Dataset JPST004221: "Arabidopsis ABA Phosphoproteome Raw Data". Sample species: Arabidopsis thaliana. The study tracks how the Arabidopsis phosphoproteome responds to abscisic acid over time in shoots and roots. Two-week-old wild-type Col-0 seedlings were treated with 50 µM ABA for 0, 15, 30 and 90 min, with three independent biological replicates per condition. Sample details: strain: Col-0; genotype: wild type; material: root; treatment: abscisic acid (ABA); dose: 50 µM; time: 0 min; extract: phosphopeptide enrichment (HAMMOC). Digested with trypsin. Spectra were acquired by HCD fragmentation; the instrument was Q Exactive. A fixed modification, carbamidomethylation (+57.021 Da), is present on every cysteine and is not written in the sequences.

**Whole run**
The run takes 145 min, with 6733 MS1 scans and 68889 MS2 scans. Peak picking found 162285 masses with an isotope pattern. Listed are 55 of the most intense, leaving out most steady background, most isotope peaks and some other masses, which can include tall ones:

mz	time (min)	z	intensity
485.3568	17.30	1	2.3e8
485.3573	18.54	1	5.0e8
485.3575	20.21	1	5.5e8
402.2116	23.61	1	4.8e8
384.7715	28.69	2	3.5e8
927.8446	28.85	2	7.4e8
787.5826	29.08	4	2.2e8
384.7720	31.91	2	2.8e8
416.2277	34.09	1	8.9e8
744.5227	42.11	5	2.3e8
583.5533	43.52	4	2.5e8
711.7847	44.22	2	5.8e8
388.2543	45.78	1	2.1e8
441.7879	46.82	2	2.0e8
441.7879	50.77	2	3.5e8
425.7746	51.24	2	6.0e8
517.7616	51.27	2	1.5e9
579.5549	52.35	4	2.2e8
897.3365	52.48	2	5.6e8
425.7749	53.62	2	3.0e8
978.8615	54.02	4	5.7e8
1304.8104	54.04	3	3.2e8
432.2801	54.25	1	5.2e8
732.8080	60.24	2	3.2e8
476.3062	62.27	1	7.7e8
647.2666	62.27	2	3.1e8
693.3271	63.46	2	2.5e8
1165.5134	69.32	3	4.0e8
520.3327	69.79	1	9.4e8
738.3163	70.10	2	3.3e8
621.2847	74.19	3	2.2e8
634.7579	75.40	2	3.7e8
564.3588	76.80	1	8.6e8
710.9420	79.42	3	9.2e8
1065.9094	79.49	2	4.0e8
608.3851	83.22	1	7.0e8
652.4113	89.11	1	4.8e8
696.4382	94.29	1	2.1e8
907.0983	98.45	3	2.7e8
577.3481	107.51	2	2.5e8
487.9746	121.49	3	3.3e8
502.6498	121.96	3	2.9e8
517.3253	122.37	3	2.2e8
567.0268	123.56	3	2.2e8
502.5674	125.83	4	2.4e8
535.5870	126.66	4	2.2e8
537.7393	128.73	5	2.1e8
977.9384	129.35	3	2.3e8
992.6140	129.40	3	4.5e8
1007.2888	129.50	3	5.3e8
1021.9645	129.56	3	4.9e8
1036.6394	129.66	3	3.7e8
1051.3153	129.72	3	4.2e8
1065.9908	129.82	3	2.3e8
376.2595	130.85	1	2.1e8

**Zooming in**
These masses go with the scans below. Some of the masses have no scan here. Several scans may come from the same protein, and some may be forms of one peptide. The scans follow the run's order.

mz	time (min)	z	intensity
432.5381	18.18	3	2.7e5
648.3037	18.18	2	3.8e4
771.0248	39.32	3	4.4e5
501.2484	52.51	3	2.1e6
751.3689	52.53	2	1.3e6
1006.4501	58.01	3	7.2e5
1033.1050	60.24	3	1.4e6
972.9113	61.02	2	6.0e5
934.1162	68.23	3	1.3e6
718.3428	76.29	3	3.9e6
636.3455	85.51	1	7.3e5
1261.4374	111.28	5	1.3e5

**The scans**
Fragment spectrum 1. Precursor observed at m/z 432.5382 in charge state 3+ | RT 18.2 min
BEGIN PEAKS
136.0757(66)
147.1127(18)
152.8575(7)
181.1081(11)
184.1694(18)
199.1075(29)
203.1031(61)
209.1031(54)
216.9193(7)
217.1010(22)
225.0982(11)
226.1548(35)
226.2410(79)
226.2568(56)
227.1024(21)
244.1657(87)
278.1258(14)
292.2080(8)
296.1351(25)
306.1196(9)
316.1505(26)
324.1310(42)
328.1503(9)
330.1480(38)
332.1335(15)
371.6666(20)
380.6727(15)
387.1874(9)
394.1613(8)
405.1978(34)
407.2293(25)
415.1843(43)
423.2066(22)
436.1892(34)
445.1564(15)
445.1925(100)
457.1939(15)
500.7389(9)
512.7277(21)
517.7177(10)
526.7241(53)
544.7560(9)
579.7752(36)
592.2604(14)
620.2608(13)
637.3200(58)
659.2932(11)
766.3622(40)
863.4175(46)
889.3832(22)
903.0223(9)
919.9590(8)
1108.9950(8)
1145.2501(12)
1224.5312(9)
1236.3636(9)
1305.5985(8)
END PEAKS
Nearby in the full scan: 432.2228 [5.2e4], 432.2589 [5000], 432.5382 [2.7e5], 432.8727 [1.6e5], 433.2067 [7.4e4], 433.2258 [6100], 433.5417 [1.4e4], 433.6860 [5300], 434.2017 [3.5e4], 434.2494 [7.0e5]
Best candidate: HASHPETEYPK (0.99)
Protein: Oxalate--CoA ligase (AAE3, Q9SMT7)
Fragment annotation: 445.1925 = b8++, 244.1657 = y2, 136.0757 = Imm-Y, 637.3200 = y5, 209.1031 = b2, 526.7241 = b9++, 863.4175 = y7, 415.1843 = b4-H2O, 766.3622 = y6, 330.1480 = b6++, 579.7752 = y10++, 226.1548 = y2-H2O, 436.1892 = b8-H2O++, 199.1075 = PE-CO internal, 407.2293 = y3, 296.1351 = b3, 889.3832 = b8, 423.2066 = y7-H2O++, 217.1010 = b4++, 227.1024 = PE internal, 371.6666 = b7-H2O++, 147.1127 = y1, 457.1939 = PETE internal, 380.6727 = b7++, 278.1258 = b3-H2O, 620.2608 = PETEY internal, 659.2932 = b6, 225.0982 = SH internal, 181.1081 = a2, 517.7177 = b9-H2O++, 328.1503 = PET internal, 500.7389 = y8++, 394.1613 = TEY internal

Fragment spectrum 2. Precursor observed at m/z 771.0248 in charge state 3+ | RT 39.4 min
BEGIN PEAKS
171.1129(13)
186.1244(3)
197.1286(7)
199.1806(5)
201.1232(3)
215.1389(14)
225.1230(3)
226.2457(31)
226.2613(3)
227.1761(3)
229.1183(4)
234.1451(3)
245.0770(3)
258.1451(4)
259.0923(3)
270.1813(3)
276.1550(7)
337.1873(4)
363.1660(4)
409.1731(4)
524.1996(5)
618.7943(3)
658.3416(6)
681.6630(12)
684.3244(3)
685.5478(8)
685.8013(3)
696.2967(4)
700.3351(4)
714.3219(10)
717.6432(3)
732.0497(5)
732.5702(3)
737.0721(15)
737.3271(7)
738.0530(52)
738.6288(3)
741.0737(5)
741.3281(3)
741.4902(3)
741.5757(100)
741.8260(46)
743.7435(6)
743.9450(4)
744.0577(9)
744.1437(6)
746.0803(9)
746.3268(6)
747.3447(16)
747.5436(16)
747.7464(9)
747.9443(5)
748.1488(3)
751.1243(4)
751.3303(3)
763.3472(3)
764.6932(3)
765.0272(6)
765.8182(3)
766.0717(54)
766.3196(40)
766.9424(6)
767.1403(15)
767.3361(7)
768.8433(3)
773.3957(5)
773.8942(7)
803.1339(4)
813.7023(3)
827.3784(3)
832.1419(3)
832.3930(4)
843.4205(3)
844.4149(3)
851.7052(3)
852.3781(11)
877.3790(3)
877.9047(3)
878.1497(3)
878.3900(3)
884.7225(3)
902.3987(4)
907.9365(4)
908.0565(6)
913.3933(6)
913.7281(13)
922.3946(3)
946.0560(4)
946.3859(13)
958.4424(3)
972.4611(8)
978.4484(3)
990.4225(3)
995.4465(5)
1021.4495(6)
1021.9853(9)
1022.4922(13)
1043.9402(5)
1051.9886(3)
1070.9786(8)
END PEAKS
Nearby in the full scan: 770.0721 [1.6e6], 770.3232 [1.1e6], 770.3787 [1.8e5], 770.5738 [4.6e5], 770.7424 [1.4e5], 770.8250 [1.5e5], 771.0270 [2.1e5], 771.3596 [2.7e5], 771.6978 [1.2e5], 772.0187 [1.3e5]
Best candidate: AVVEETKVEEDES(+79.97)KPEGVEK (0.85); or another sequence or form (0.15)
Protein: Patellin-4 (PATL4, Q94C59)
Fragment annotation: 747.3447 = y19+++, 1022.4922 = y18-H3PO4++ iso1, 171.1129 = b2, 714.3219 = b13-H3PO4++, 1021.9853 = y18-H3PO4++, 1070.9786 = y18++, 972.4611 = y17-H3PO4++, 276.1550 = y2, 658.3416 = y6, 765.0272 = parent-H2O+++, 1021.4495 = y17++, 258.1451 = y2-H2O, 907.9365 = y16-H3PO4++, 270.1813 = b3, 843.4205 = y15-H3PO4++

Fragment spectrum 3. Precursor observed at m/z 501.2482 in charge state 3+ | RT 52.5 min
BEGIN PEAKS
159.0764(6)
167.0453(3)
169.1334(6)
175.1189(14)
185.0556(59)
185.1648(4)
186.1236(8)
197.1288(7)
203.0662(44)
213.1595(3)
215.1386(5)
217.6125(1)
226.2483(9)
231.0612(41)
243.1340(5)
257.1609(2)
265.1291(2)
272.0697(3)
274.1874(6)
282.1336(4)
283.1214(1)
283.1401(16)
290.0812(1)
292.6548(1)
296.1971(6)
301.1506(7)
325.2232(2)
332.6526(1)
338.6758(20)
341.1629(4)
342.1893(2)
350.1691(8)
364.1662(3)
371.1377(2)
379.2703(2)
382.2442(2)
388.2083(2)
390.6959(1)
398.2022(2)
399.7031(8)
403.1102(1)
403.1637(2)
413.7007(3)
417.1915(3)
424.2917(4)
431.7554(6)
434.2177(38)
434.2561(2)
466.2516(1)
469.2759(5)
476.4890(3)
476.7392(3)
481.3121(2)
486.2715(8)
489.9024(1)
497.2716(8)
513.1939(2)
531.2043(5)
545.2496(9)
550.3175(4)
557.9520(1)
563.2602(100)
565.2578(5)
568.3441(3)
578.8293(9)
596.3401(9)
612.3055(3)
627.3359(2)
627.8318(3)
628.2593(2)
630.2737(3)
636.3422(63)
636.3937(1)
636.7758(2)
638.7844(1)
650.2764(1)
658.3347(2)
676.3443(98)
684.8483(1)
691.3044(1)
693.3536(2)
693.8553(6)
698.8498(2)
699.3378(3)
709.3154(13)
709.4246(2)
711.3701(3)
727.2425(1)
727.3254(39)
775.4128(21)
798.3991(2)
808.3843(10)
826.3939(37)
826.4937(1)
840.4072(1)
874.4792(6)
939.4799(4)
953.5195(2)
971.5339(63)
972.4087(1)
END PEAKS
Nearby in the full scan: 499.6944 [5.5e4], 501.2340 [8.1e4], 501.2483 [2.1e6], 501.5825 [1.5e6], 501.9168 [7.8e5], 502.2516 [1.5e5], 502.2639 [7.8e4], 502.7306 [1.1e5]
Best candidate: DDN(+0.98)GKPVVLECVR (0.99)
Protein: Aspartate aminotransferase, mitochondrial (ASP1, P46643)
Fragment annotation: 563.2602 = y4, 676.3443 = y5, 971.5339 = y8, 636.3422 = y11++, 203.0662 = a2, 231.0612 = b2, 727.3254 = b7, 434.2177 = y3, 826.3939 = b8, 775.4128 = y6, 338.6758 = y5++, 175.1189 = y1, 709.3154 = b7-H2O, 808.3843 = b8-H2O, 545.2496 = y4-H2O, 578.8293 = y10++, 486.2715 = y8++, 186.1236 = GK internal, 301.1506 = N(+0.98)GK internal, 197.1288 = PV internal, 169.1334 = PV-CO internal, 874.4792 = y7, 296.1971 = PVV internal, 693.8553 = y12++, 274.1874 = y2, 215.1386 = LE-CO internal, 531.2043 = b5, 243.1340 = LE internal, 185.1648 = VL-CO internal, 282.1336 = y4++, 550.3175 = y9++, 939.4799 = b9, 424.2917 = KPVV internal, 627.8318 = y11-NH3++, 272.0697 = EC-H2O internal, 417.1915 = y3-NH3, 364.1662 = b7++, 213.1595 = VL internal, 413.7007 = b8++, 627.3359 = y11-H2O++, 513.1939 = b5-H2O, 628.2593 = b6, 798.3991 = a8, 953.5195 = y8-H2O, 325.2232 = KPV internal, 658.3347 = y5-H2O, 403.1637 = LEC internal, 257.1609 = y2-NH3, 382.2442 = GKPV internal, 398.2022 = N(+0.98)GKP internal, 388.2083 = y6++, 217.6125 = y3++, 684.8483 = y12-H2O++, 403.1102 = b4, 290.0812 = EC internal

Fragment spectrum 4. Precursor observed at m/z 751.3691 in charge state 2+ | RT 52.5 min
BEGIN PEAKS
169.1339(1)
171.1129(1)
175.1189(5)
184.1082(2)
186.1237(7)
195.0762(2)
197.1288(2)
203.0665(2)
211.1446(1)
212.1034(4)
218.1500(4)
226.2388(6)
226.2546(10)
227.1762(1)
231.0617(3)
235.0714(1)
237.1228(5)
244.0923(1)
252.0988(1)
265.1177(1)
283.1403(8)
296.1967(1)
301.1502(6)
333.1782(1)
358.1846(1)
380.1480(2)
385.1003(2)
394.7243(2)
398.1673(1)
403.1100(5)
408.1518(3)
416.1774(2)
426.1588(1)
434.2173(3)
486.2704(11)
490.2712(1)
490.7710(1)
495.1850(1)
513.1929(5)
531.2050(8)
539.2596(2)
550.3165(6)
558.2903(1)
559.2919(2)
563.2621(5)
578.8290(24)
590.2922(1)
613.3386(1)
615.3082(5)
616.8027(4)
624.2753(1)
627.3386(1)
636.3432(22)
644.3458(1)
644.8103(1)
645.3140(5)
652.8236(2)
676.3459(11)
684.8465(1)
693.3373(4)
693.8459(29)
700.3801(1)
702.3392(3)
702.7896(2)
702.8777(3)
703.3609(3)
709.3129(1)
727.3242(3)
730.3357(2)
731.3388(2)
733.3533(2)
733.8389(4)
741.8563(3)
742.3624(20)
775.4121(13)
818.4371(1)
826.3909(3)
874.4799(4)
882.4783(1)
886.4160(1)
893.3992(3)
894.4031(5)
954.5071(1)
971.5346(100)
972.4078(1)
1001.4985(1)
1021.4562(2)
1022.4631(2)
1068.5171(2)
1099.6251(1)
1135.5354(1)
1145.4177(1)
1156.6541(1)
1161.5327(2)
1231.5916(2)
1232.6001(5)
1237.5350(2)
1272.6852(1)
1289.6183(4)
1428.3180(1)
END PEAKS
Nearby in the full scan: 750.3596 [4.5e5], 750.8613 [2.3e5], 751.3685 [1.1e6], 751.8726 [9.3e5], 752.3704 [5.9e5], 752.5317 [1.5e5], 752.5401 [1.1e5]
Same neutral mass as scan 3, in a different charge state and at about the same time. The peaks in common include scan 3's y5, y6, y7, y8, y8++, y9++, y10++ and y11++.
Best candidate: DDN(+0.98)GKPVVLECVR (0.99)
Protein: Aspartate aminotransferase, mitochondrial (ASP1, P46643)
Fragment annotation: 971.5346 = y8, 578.8290 = y10++, 636.3432 = y11++, 742.3624 = parent-H2O++, 775.4121 = y6, 676.3459 = y5, 486.2704 = y8++, 531.2050 = b5, 186.1237 = GK internal, 301.1502 = N(+0.98)GK internal, 550.3165 = y9++, 403.1100 = b4, 175.1189 = y1, 513.1929 = b5-H2O, 563.2621 = y4, 874.4799 = y7, 231.0617 = b2, 727.3242 = b7, 434.2173 = y3, 826.3909 = b8, 197.1288 = PV internal, 385.1003 = b4-H2O, 1068.5171 = b10, 203.0665 = a2, 416.1774 = DN(+0.98)GK internal, 296.1967 = PVV internal, 684.8465 = y12-H2O++, 169.1339 = PV-CO internal, 627.3386 = y11-H2O++, 1156.6541 = y10, 709.3129 = b7-H2O, 1099.6251 = y9, 954.5071 = y8-NH3

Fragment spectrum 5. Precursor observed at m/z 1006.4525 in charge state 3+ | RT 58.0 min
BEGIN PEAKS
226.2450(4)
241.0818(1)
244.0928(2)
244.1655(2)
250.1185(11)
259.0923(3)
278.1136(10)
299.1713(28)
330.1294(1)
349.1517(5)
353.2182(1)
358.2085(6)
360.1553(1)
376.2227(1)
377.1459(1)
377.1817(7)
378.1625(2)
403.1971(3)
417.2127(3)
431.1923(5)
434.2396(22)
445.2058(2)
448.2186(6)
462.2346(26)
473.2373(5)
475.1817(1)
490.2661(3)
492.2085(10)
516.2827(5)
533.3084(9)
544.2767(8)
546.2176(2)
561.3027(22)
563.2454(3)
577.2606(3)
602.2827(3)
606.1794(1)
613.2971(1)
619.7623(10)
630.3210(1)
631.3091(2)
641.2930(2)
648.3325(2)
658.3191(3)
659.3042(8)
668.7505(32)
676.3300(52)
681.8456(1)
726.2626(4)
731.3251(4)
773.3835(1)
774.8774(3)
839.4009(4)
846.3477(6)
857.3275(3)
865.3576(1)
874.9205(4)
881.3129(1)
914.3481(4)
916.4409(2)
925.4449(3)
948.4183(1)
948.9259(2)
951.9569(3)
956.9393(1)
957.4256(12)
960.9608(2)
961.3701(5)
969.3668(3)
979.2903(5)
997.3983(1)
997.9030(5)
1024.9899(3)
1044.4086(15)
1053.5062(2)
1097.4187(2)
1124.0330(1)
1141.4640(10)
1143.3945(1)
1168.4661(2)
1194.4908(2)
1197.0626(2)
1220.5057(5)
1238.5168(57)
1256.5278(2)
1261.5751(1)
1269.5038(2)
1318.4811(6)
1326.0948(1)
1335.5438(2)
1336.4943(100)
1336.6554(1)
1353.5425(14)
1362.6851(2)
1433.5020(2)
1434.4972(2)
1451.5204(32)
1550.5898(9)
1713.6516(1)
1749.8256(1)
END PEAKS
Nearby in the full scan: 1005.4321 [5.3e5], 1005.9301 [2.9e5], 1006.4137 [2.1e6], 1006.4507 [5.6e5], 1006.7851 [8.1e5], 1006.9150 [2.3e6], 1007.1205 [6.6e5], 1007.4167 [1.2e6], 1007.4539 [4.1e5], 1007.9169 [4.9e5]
Best candidate: VSAGPGPEKPLEAEGEEATAQGSAEEESSSS (0.90)
Protein: GrpE protein homolog (EMB1241, Q9XQC7)
Fragment annotation: 874.9205 = b18++, 839.4009 = b17++, 969.3668 = y10, 1024.9899 = b21++, 925.4449 = b19++, 951.9569 = b20-H2O++, 774.8774 = b16++, 916.4409 = b19-H2O++, 960.9608 = b20++, 1053.5062 = b22++, 1269.5038 = y13, 1168.4661 = y12, 1197.0626 = b25++, 1097.4187 = y11, 1362.6851 = b14, 1124.0330 = b24-NH3++, 1261.5751 = b26++, 681.8456 = b14++, 1326.0948 = b27++

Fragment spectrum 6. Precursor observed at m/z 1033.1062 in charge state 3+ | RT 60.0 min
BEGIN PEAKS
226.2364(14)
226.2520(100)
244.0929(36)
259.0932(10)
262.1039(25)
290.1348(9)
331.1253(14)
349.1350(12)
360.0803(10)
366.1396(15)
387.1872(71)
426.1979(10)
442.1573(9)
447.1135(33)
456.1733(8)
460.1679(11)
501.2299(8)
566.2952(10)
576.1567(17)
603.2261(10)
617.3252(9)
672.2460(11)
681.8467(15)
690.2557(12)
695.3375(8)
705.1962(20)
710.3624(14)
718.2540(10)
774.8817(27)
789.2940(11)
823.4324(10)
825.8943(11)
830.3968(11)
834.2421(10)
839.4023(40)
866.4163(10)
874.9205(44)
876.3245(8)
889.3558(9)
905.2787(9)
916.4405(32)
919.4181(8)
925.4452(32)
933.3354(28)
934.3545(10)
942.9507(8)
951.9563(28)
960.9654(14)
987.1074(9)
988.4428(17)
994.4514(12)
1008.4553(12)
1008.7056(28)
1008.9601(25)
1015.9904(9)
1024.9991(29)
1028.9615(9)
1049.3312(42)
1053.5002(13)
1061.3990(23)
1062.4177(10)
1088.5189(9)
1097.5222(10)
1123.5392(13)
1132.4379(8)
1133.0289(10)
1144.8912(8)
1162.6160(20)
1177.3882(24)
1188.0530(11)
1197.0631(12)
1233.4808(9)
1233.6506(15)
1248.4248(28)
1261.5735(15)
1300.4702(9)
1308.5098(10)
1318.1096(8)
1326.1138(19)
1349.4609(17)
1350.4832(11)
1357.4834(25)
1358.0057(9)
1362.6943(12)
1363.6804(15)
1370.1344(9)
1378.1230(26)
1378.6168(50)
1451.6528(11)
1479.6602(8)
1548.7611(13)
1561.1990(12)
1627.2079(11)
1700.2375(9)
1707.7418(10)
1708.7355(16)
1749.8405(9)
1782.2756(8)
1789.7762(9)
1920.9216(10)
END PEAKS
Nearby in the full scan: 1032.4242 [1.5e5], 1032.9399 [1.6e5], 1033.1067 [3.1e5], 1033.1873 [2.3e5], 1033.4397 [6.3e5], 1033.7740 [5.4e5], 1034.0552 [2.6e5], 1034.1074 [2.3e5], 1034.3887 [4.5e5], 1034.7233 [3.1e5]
Best candidate: VSAGPGPEKPLEAEGEEATAQGSAEEESS(+79.97)SS (0.35); or VSAGPGPEKPLEAEGEEATAQGSAEEESSS(+79.97)S (0.35); or VSAGPGPEKPLEAEGEEATAQGSAEEESSSS(+79.97) (0.25)
Positional isomers that this scan does not fully resolve.
Protein: GrpE protein homolog (EMB1241, Q9XQC7)
Fragment annotation, assuming the first: 874.9205 = b18++, 1049.3312 = y10, 839.4023 = b17++, 447.1135 = y4, 925.4452 = b19++, 916.4405 = b19-H2O++, 1024.9991 = b21++, 1248.4248 = y12, 951.9563 = b20-H2O++, 774.8817 = b16++, 262.1039 = y3-H3PO4, 1177.3882 = y11, 705.1962 = y6, 1162.6160 = b12, 1326.1138 = b27++, 576.1567 = y5, 1233.6506 = b13, 681.8467 = b14++, 1261.5735 = b26++, 710.3624 = b15++, 960.9654 = b20++, 1548.7611 = b16, 1123.5392 = b24-H2O++, 1053.5002 = b22++, 1197.0631 = b25++, 349.1350 = y4-H3PO4, 1362.6943 = b14, 830.3968 = b17-H2O++, 1188.0530 = b25-H2O++, 566.2952 = b7, 259.0932 = EE internal, 360.0803 = y3, 866.4163 = b18-NH3++, 823.4324 = b9, 1920.9216 = b20, 834.2421 = y7, 617.3252 = b13++, 1015.9904 = b21-H2O++, 905.2787 = y8, 1088.5189 = b23-NH3++, 695.3375 = b8

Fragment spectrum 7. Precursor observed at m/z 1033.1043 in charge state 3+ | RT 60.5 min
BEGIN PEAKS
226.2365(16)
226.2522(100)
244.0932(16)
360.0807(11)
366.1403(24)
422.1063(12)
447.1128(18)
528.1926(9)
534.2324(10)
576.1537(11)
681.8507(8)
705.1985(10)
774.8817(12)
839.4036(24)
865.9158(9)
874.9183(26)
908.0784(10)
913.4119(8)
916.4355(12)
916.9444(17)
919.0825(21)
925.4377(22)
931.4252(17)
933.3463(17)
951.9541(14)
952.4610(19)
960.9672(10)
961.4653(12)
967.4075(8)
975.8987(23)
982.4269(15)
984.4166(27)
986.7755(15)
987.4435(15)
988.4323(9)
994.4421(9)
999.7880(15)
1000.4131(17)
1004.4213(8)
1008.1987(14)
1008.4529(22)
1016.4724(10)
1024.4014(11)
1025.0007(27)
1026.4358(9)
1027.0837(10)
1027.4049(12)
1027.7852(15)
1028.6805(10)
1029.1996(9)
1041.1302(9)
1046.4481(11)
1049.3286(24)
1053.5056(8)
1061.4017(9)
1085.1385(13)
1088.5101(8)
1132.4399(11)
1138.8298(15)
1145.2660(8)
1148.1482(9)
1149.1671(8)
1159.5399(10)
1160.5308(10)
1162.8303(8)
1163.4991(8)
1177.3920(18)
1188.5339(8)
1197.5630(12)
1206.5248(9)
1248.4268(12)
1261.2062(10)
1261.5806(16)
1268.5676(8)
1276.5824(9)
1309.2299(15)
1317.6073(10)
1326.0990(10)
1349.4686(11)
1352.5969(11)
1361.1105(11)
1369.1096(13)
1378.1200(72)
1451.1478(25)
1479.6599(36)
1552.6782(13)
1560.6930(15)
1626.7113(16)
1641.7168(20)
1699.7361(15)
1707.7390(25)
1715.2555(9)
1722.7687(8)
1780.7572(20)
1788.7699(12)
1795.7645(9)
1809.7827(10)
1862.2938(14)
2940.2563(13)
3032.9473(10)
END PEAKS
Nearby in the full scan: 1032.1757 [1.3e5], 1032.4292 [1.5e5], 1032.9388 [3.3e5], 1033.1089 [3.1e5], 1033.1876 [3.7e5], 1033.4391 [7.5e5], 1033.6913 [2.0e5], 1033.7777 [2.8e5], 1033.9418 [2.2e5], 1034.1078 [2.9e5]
Best candidate: VSAGPGPEKPLEAEGEEATAQGSAEEESSSS(+79.97) (0.40); or VSAGPGPEKPLEAEGEEATAQGSAEEESS(+79.97)SS (0.25); or VSAGPGPEKPLEAEGEEATAQGSAEEESSS(+79.97)S (0.20); or another sequence or form (0.15)
Positional isomers that this scan does not fully resolve.
Protein: GrpE protein homolog (EMB1241, Q9XQC7)
Fragment annotation, assuming the first: 1025.0007 = b21++, 874.9183 = b18++, 839.4036 = b17++, 1049.3286 = y10, 925.4377 = b19++, 952.4610 = b20-NH3++, 447.1128 = y4, 1177.3920 = y11, 916.9444 = b19-H2O++ iso1, 1261.5806 = b26++, 951.9541 = b20-H2O++, 961.4653 = b20++ iso1, 1248.4268 = y12, 916.4355 = b19-H2O++, 774.8817 = b16++, 360.0807 = y3, 576.1537 = y5, 1361.1105 = b28-NH3++, 1349.4686 = y13, 1016.4724 = b21-NH3++, 705.1985 = y6, 1326.0990 = b27++, 960.9672 = b20++, 865.9158 = b18-H2O++, 1053.5056 = b22++, 681.8507 = b14++, 1088.5101 = b23-NH3++

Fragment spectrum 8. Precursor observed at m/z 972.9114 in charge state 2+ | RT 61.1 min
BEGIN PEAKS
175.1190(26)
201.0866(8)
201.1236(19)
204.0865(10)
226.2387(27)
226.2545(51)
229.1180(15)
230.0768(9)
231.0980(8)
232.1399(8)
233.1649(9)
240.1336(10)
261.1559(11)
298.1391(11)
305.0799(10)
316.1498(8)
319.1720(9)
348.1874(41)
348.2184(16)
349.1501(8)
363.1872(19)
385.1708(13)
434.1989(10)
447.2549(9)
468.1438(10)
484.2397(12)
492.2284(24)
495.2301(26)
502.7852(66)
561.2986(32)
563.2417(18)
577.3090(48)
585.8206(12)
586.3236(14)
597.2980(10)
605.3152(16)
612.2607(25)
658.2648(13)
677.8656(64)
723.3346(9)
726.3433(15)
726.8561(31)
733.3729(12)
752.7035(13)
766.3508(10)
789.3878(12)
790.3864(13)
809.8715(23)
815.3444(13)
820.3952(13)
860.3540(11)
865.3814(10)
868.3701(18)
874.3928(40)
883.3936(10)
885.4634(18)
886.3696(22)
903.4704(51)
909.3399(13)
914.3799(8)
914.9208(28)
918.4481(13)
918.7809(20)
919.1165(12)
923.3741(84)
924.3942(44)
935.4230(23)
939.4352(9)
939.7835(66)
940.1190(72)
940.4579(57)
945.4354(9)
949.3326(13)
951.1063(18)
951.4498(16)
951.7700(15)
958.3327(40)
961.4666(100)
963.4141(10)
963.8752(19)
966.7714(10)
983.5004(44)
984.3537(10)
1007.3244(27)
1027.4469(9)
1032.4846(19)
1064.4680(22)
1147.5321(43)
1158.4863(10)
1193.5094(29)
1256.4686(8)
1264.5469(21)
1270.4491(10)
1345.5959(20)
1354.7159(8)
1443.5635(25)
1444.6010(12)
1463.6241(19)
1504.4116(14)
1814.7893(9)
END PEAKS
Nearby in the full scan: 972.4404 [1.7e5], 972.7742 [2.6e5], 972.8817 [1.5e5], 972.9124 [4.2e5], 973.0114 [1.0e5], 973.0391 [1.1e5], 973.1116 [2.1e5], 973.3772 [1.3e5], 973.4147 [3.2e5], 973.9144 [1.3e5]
Best candidate: EVSSVS(+79.97)EGEPMQIESEK (0.95)
Protein: hypothetical protein (AT9943_LOCUS22108, A0A7G2FJ09)
Fragment annotation: 961.4666 = y8, 1147.5321 = y10, 1443.5635 = y12, 492.2284 = y4, 809.8715 = y15-H3PO4++, 886.3696 = b9-H3PO4, 1345.5959 = y12-H3PO4, 363.1872 = y3, 201.1236 = a2, 605.3152 = y5, 229.1180 = b2, 385.1708 = b4-H2O, 815.3444 = y14++, 484.2397 = b5-H2O, 733.3729 = y6, 298.1391 = b3-H2O, 766.3508 = y14-H3PO4++, 984.3537 = b9, 316.1498 = b3

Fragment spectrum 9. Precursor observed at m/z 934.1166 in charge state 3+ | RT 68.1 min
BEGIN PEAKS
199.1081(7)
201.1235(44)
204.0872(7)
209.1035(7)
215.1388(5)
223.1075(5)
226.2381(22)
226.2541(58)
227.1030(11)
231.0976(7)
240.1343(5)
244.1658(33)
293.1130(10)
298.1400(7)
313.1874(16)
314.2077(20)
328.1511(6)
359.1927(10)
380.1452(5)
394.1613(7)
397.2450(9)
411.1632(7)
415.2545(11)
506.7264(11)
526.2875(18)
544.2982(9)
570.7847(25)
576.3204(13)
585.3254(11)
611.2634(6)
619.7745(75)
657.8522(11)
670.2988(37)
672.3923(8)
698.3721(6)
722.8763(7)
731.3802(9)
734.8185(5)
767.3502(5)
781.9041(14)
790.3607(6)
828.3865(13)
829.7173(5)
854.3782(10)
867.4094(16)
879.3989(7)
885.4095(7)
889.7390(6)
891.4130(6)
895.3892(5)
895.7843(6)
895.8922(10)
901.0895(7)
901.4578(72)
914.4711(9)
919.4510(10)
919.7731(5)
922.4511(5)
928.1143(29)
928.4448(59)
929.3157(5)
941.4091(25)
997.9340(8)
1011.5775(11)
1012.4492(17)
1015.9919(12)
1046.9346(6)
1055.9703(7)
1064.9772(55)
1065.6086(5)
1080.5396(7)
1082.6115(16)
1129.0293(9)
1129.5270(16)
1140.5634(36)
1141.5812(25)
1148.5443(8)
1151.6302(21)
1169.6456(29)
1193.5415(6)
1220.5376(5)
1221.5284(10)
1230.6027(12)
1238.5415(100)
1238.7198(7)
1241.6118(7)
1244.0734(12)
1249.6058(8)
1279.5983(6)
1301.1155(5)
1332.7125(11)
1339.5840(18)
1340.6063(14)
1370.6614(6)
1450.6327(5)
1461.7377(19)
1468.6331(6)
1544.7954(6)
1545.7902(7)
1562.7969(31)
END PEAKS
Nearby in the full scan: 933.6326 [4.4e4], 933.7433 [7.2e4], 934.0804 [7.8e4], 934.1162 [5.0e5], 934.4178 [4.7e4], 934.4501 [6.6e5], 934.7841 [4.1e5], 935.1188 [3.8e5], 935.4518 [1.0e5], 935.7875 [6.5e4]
Best candidate: SLLTEKPLEASYETPEASSNNKS(+79.97)PK (0.99)
Protein: ELKS/Rab6-interacting/CAST family protein (At4g02880, F4JHW4)
Fragment annotation: 1238.5415 = y11, 619.7745 = y11++, 901.4578 = parent-H3PO4+++, 928.4448 = parent-NH3+++, 1064.9772 = y19++, 201.1235 = b2, 670.2988 = y12++, 1140.5634 = y11-H3PO4, 244.1658 = y2, 1562.7969 = b14, 928.1143 = parent-H2O+++, 1169.6456 = b11, 941.4091 = y8, 570.7847 = y11-H3PO4++, 1151.6302 = b11-H2O, 314.2077 = b3, 1461.7377 = b13, 1339.5840 = y12, 526.2875 = b5-H2O, 1012.4492 = y9, 867.4094 = y23+++, 1082.6115 = b10, 313.1874 = y3-H3PO4, 1129.5270 = y20++ iso1, 781.9041 = b14++, 576.3204 = b11-H2O++, 1015.9919 = y19-H3PO4++, 1244.0734 = y22++, 506.7264 = y9++, 227.1030 = PE internal, 415.2545 = b4, 657.8522 = b12-H2O++, 1011.5775 = b9, 1332.7125 = b12, 585.3254 = b11++, 1221.5284 = y11-NH3, 359.1927 = TEK internal, 895.8922 = y16++ iso1, 854.3782 = y7, 293.1130 = YE internal, 1129.0293 = y20++, 914.4711 = y9-H3PO4, 397.2450 = b4-H2O, 731.3802 = b13++, 544.2982 = b5, 672.3923 = b6, 411.1632 = y3, 1545.7902 = b14-H2O iso1, 1241.6118 = y12-H3PO4, 394.1613 = YET internal, 199.1081 = TP internal, 298.1400 = PEA internal, 1055.9703 = y19-H2O++, 231.0976 = TE internal, 611.2634 = y11-NH3++, 1193.5415 = y21++, 328.1511 = ETP internal, 1544.7954 = b14-H2O, 1468.6331 = y13, 1370.6614 = y13-H3PO4, 829.7173 = y22+++, 734.8185 = y13++, 895.3892 = y16++, 1220.5376 = y11-H2O, 1450.6327 = y13-H2O, 215.1388 = LT internal, 380.1452 = SYE internal, 767.3502 = y6

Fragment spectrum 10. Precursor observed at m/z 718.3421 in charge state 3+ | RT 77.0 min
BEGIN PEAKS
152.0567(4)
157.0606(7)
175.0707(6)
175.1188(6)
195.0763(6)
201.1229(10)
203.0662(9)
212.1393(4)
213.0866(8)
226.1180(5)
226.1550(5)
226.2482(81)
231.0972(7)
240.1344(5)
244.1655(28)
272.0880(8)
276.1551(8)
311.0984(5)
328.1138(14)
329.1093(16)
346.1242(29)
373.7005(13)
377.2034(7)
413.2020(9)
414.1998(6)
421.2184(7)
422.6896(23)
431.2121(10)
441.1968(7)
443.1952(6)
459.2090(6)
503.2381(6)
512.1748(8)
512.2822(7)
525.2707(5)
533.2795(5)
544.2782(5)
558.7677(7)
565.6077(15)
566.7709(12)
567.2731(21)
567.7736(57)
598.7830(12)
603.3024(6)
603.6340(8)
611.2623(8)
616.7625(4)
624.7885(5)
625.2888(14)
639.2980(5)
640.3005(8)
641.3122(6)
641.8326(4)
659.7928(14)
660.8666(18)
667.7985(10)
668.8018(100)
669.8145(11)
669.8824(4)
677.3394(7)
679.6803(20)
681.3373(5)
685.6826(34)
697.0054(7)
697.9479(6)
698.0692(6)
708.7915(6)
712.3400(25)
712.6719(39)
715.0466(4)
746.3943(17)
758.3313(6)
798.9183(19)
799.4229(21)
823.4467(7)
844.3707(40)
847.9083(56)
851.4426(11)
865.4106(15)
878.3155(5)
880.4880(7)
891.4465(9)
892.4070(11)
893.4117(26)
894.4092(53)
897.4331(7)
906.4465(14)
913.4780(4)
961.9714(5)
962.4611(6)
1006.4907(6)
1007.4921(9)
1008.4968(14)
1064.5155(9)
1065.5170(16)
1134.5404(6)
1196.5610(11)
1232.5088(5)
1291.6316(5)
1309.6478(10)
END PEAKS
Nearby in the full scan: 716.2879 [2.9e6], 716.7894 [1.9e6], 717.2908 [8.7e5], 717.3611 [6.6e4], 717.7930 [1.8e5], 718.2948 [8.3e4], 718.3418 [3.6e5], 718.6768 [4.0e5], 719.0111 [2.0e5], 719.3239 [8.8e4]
Best candidate: ETDIPSHVLM(+15.99)GIPHGAAS(+79.97)PK (0.90)
Protein: Serine/threonine-protein kinase BSK5 (BSK5, Q9FIL1)
Fragment annotation: 847.9083 = y16++, 844.3707 = y8, 712.6719 = parent-NH3+++, 685.6826 = parent-H3PO4+++, 346.1242 = b3, 244.1655 = y2, 712.3400 = parent-H2O+++, 422.6896 = y8++, 799.4229 = y16-H3PO4++ iso1, 798.9183 = y16-H3PO4++, 746.3943 = y8-H3PO4, 906.4465 = b18-H3PO4++, 625.2888 = b6-H2O, 328.1138 = b3-H2O, 373.7005 = y8-H3PO4++, 598.7830 = b11++, 1196.5610 = b11, 1309.6478 = b12, 431.2121 = b8-H2O++, 413.2020 = DIPS internal, 603.6340 = y17+++ iso1, 213.0866 = b2-H2O, 421.2184 = PSHV internal, 697.0054 = parent-CH4SO+++, 441.1968 = b4-H2O, 512.2822 = y6-H3PO4, 231.0972 = b2, 603.3024 = y17+++, 459.2090 = b4, 961.9714 = y18++, 681.3373 = PSHVLM(+15.99) internal, 1291.6316 = b12-H2O, 226.1550 = y2-H2O

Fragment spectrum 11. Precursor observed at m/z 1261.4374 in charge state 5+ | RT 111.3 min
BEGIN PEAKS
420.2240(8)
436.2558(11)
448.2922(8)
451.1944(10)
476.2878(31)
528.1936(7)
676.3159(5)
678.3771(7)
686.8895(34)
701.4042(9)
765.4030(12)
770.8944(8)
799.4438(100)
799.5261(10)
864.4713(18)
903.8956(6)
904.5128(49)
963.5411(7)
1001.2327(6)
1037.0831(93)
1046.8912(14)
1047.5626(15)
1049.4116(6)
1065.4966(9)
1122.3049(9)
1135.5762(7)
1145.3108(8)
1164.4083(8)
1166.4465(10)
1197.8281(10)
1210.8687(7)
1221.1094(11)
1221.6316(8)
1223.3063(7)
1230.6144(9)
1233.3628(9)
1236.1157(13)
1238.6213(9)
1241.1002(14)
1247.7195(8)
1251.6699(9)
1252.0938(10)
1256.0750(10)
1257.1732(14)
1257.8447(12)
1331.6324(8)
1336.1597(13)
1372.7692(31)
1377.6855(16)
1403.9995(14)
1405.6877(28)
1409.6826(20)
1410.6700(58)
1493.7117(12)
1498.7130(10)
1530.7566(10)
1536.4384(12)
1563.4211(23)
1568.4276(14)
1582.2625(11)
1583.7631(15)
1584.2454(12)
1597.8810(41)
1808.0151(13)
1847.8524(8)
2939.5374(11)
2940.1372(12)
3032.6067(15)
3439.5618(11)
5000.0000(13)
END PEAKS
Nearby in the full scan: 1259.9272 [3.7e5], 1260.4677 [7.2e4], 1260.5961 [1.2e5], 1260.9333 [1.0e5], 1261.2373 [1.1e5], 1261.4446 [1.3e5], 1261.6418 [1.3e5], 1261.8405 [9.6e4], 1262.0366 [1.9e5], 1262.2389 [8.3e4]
Best candidate: unassigned

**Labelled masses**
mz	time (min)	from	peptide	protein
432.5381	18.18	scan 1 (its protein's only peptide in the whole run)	HASHPETEYPK	AAE3 (rests on one peptide)
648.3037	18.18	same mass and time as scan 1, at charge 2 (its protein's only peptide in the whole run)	HASHPETEYPK	AAE3 (rests on one peptide)
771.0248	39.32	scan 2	AVVEETKVEEDES(+79.97)KPEGVEK	PATL4
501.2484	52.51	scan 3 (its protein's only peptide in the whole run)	DDN(+0.98)GKPVVLECVR	ASP1 (rests on one peptide)
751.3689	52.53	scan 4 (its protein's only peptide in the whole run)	DDN(+0.98)GKPVVLECVR	ASP1 (rests on one peptide)
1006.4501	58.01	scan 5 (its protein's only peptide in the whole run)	VSAGPGPEKPLEAEGEEATAQGSAEEESSSS	GrpE protein homolog (Q9XQC7) (rests on one peptide)
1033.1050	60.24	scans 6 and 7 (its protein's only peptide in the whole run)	VSAGPGPEKPLEAEGEEATAQGSAEEESSSS(+79.97) (site uncertain)	GrpE protein homolog (Q9XQC7) (rests on one peptide)
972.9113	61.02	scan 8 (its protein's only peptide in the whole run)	EVSSVS(+79.97)EGEPMQIESEK	hypothetical protein (A0A7G2FJ09) (rests on one peptide)
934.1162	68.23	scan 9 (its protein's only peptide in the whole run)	SLLTEKPLEASYETPEASSNNKS(+79.97)PK	ELKS/Rab6-interacting/CAST family protein (F4JHW4) (rests on one peptide)
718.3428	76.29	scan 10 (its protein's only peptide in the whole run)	ETDIPSHVLM(+15.99)GIPHGAAS(+79.97)PK	BSK5 (rests on one peptide)
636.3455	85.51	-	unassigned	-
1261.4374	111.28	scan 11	unassigned	-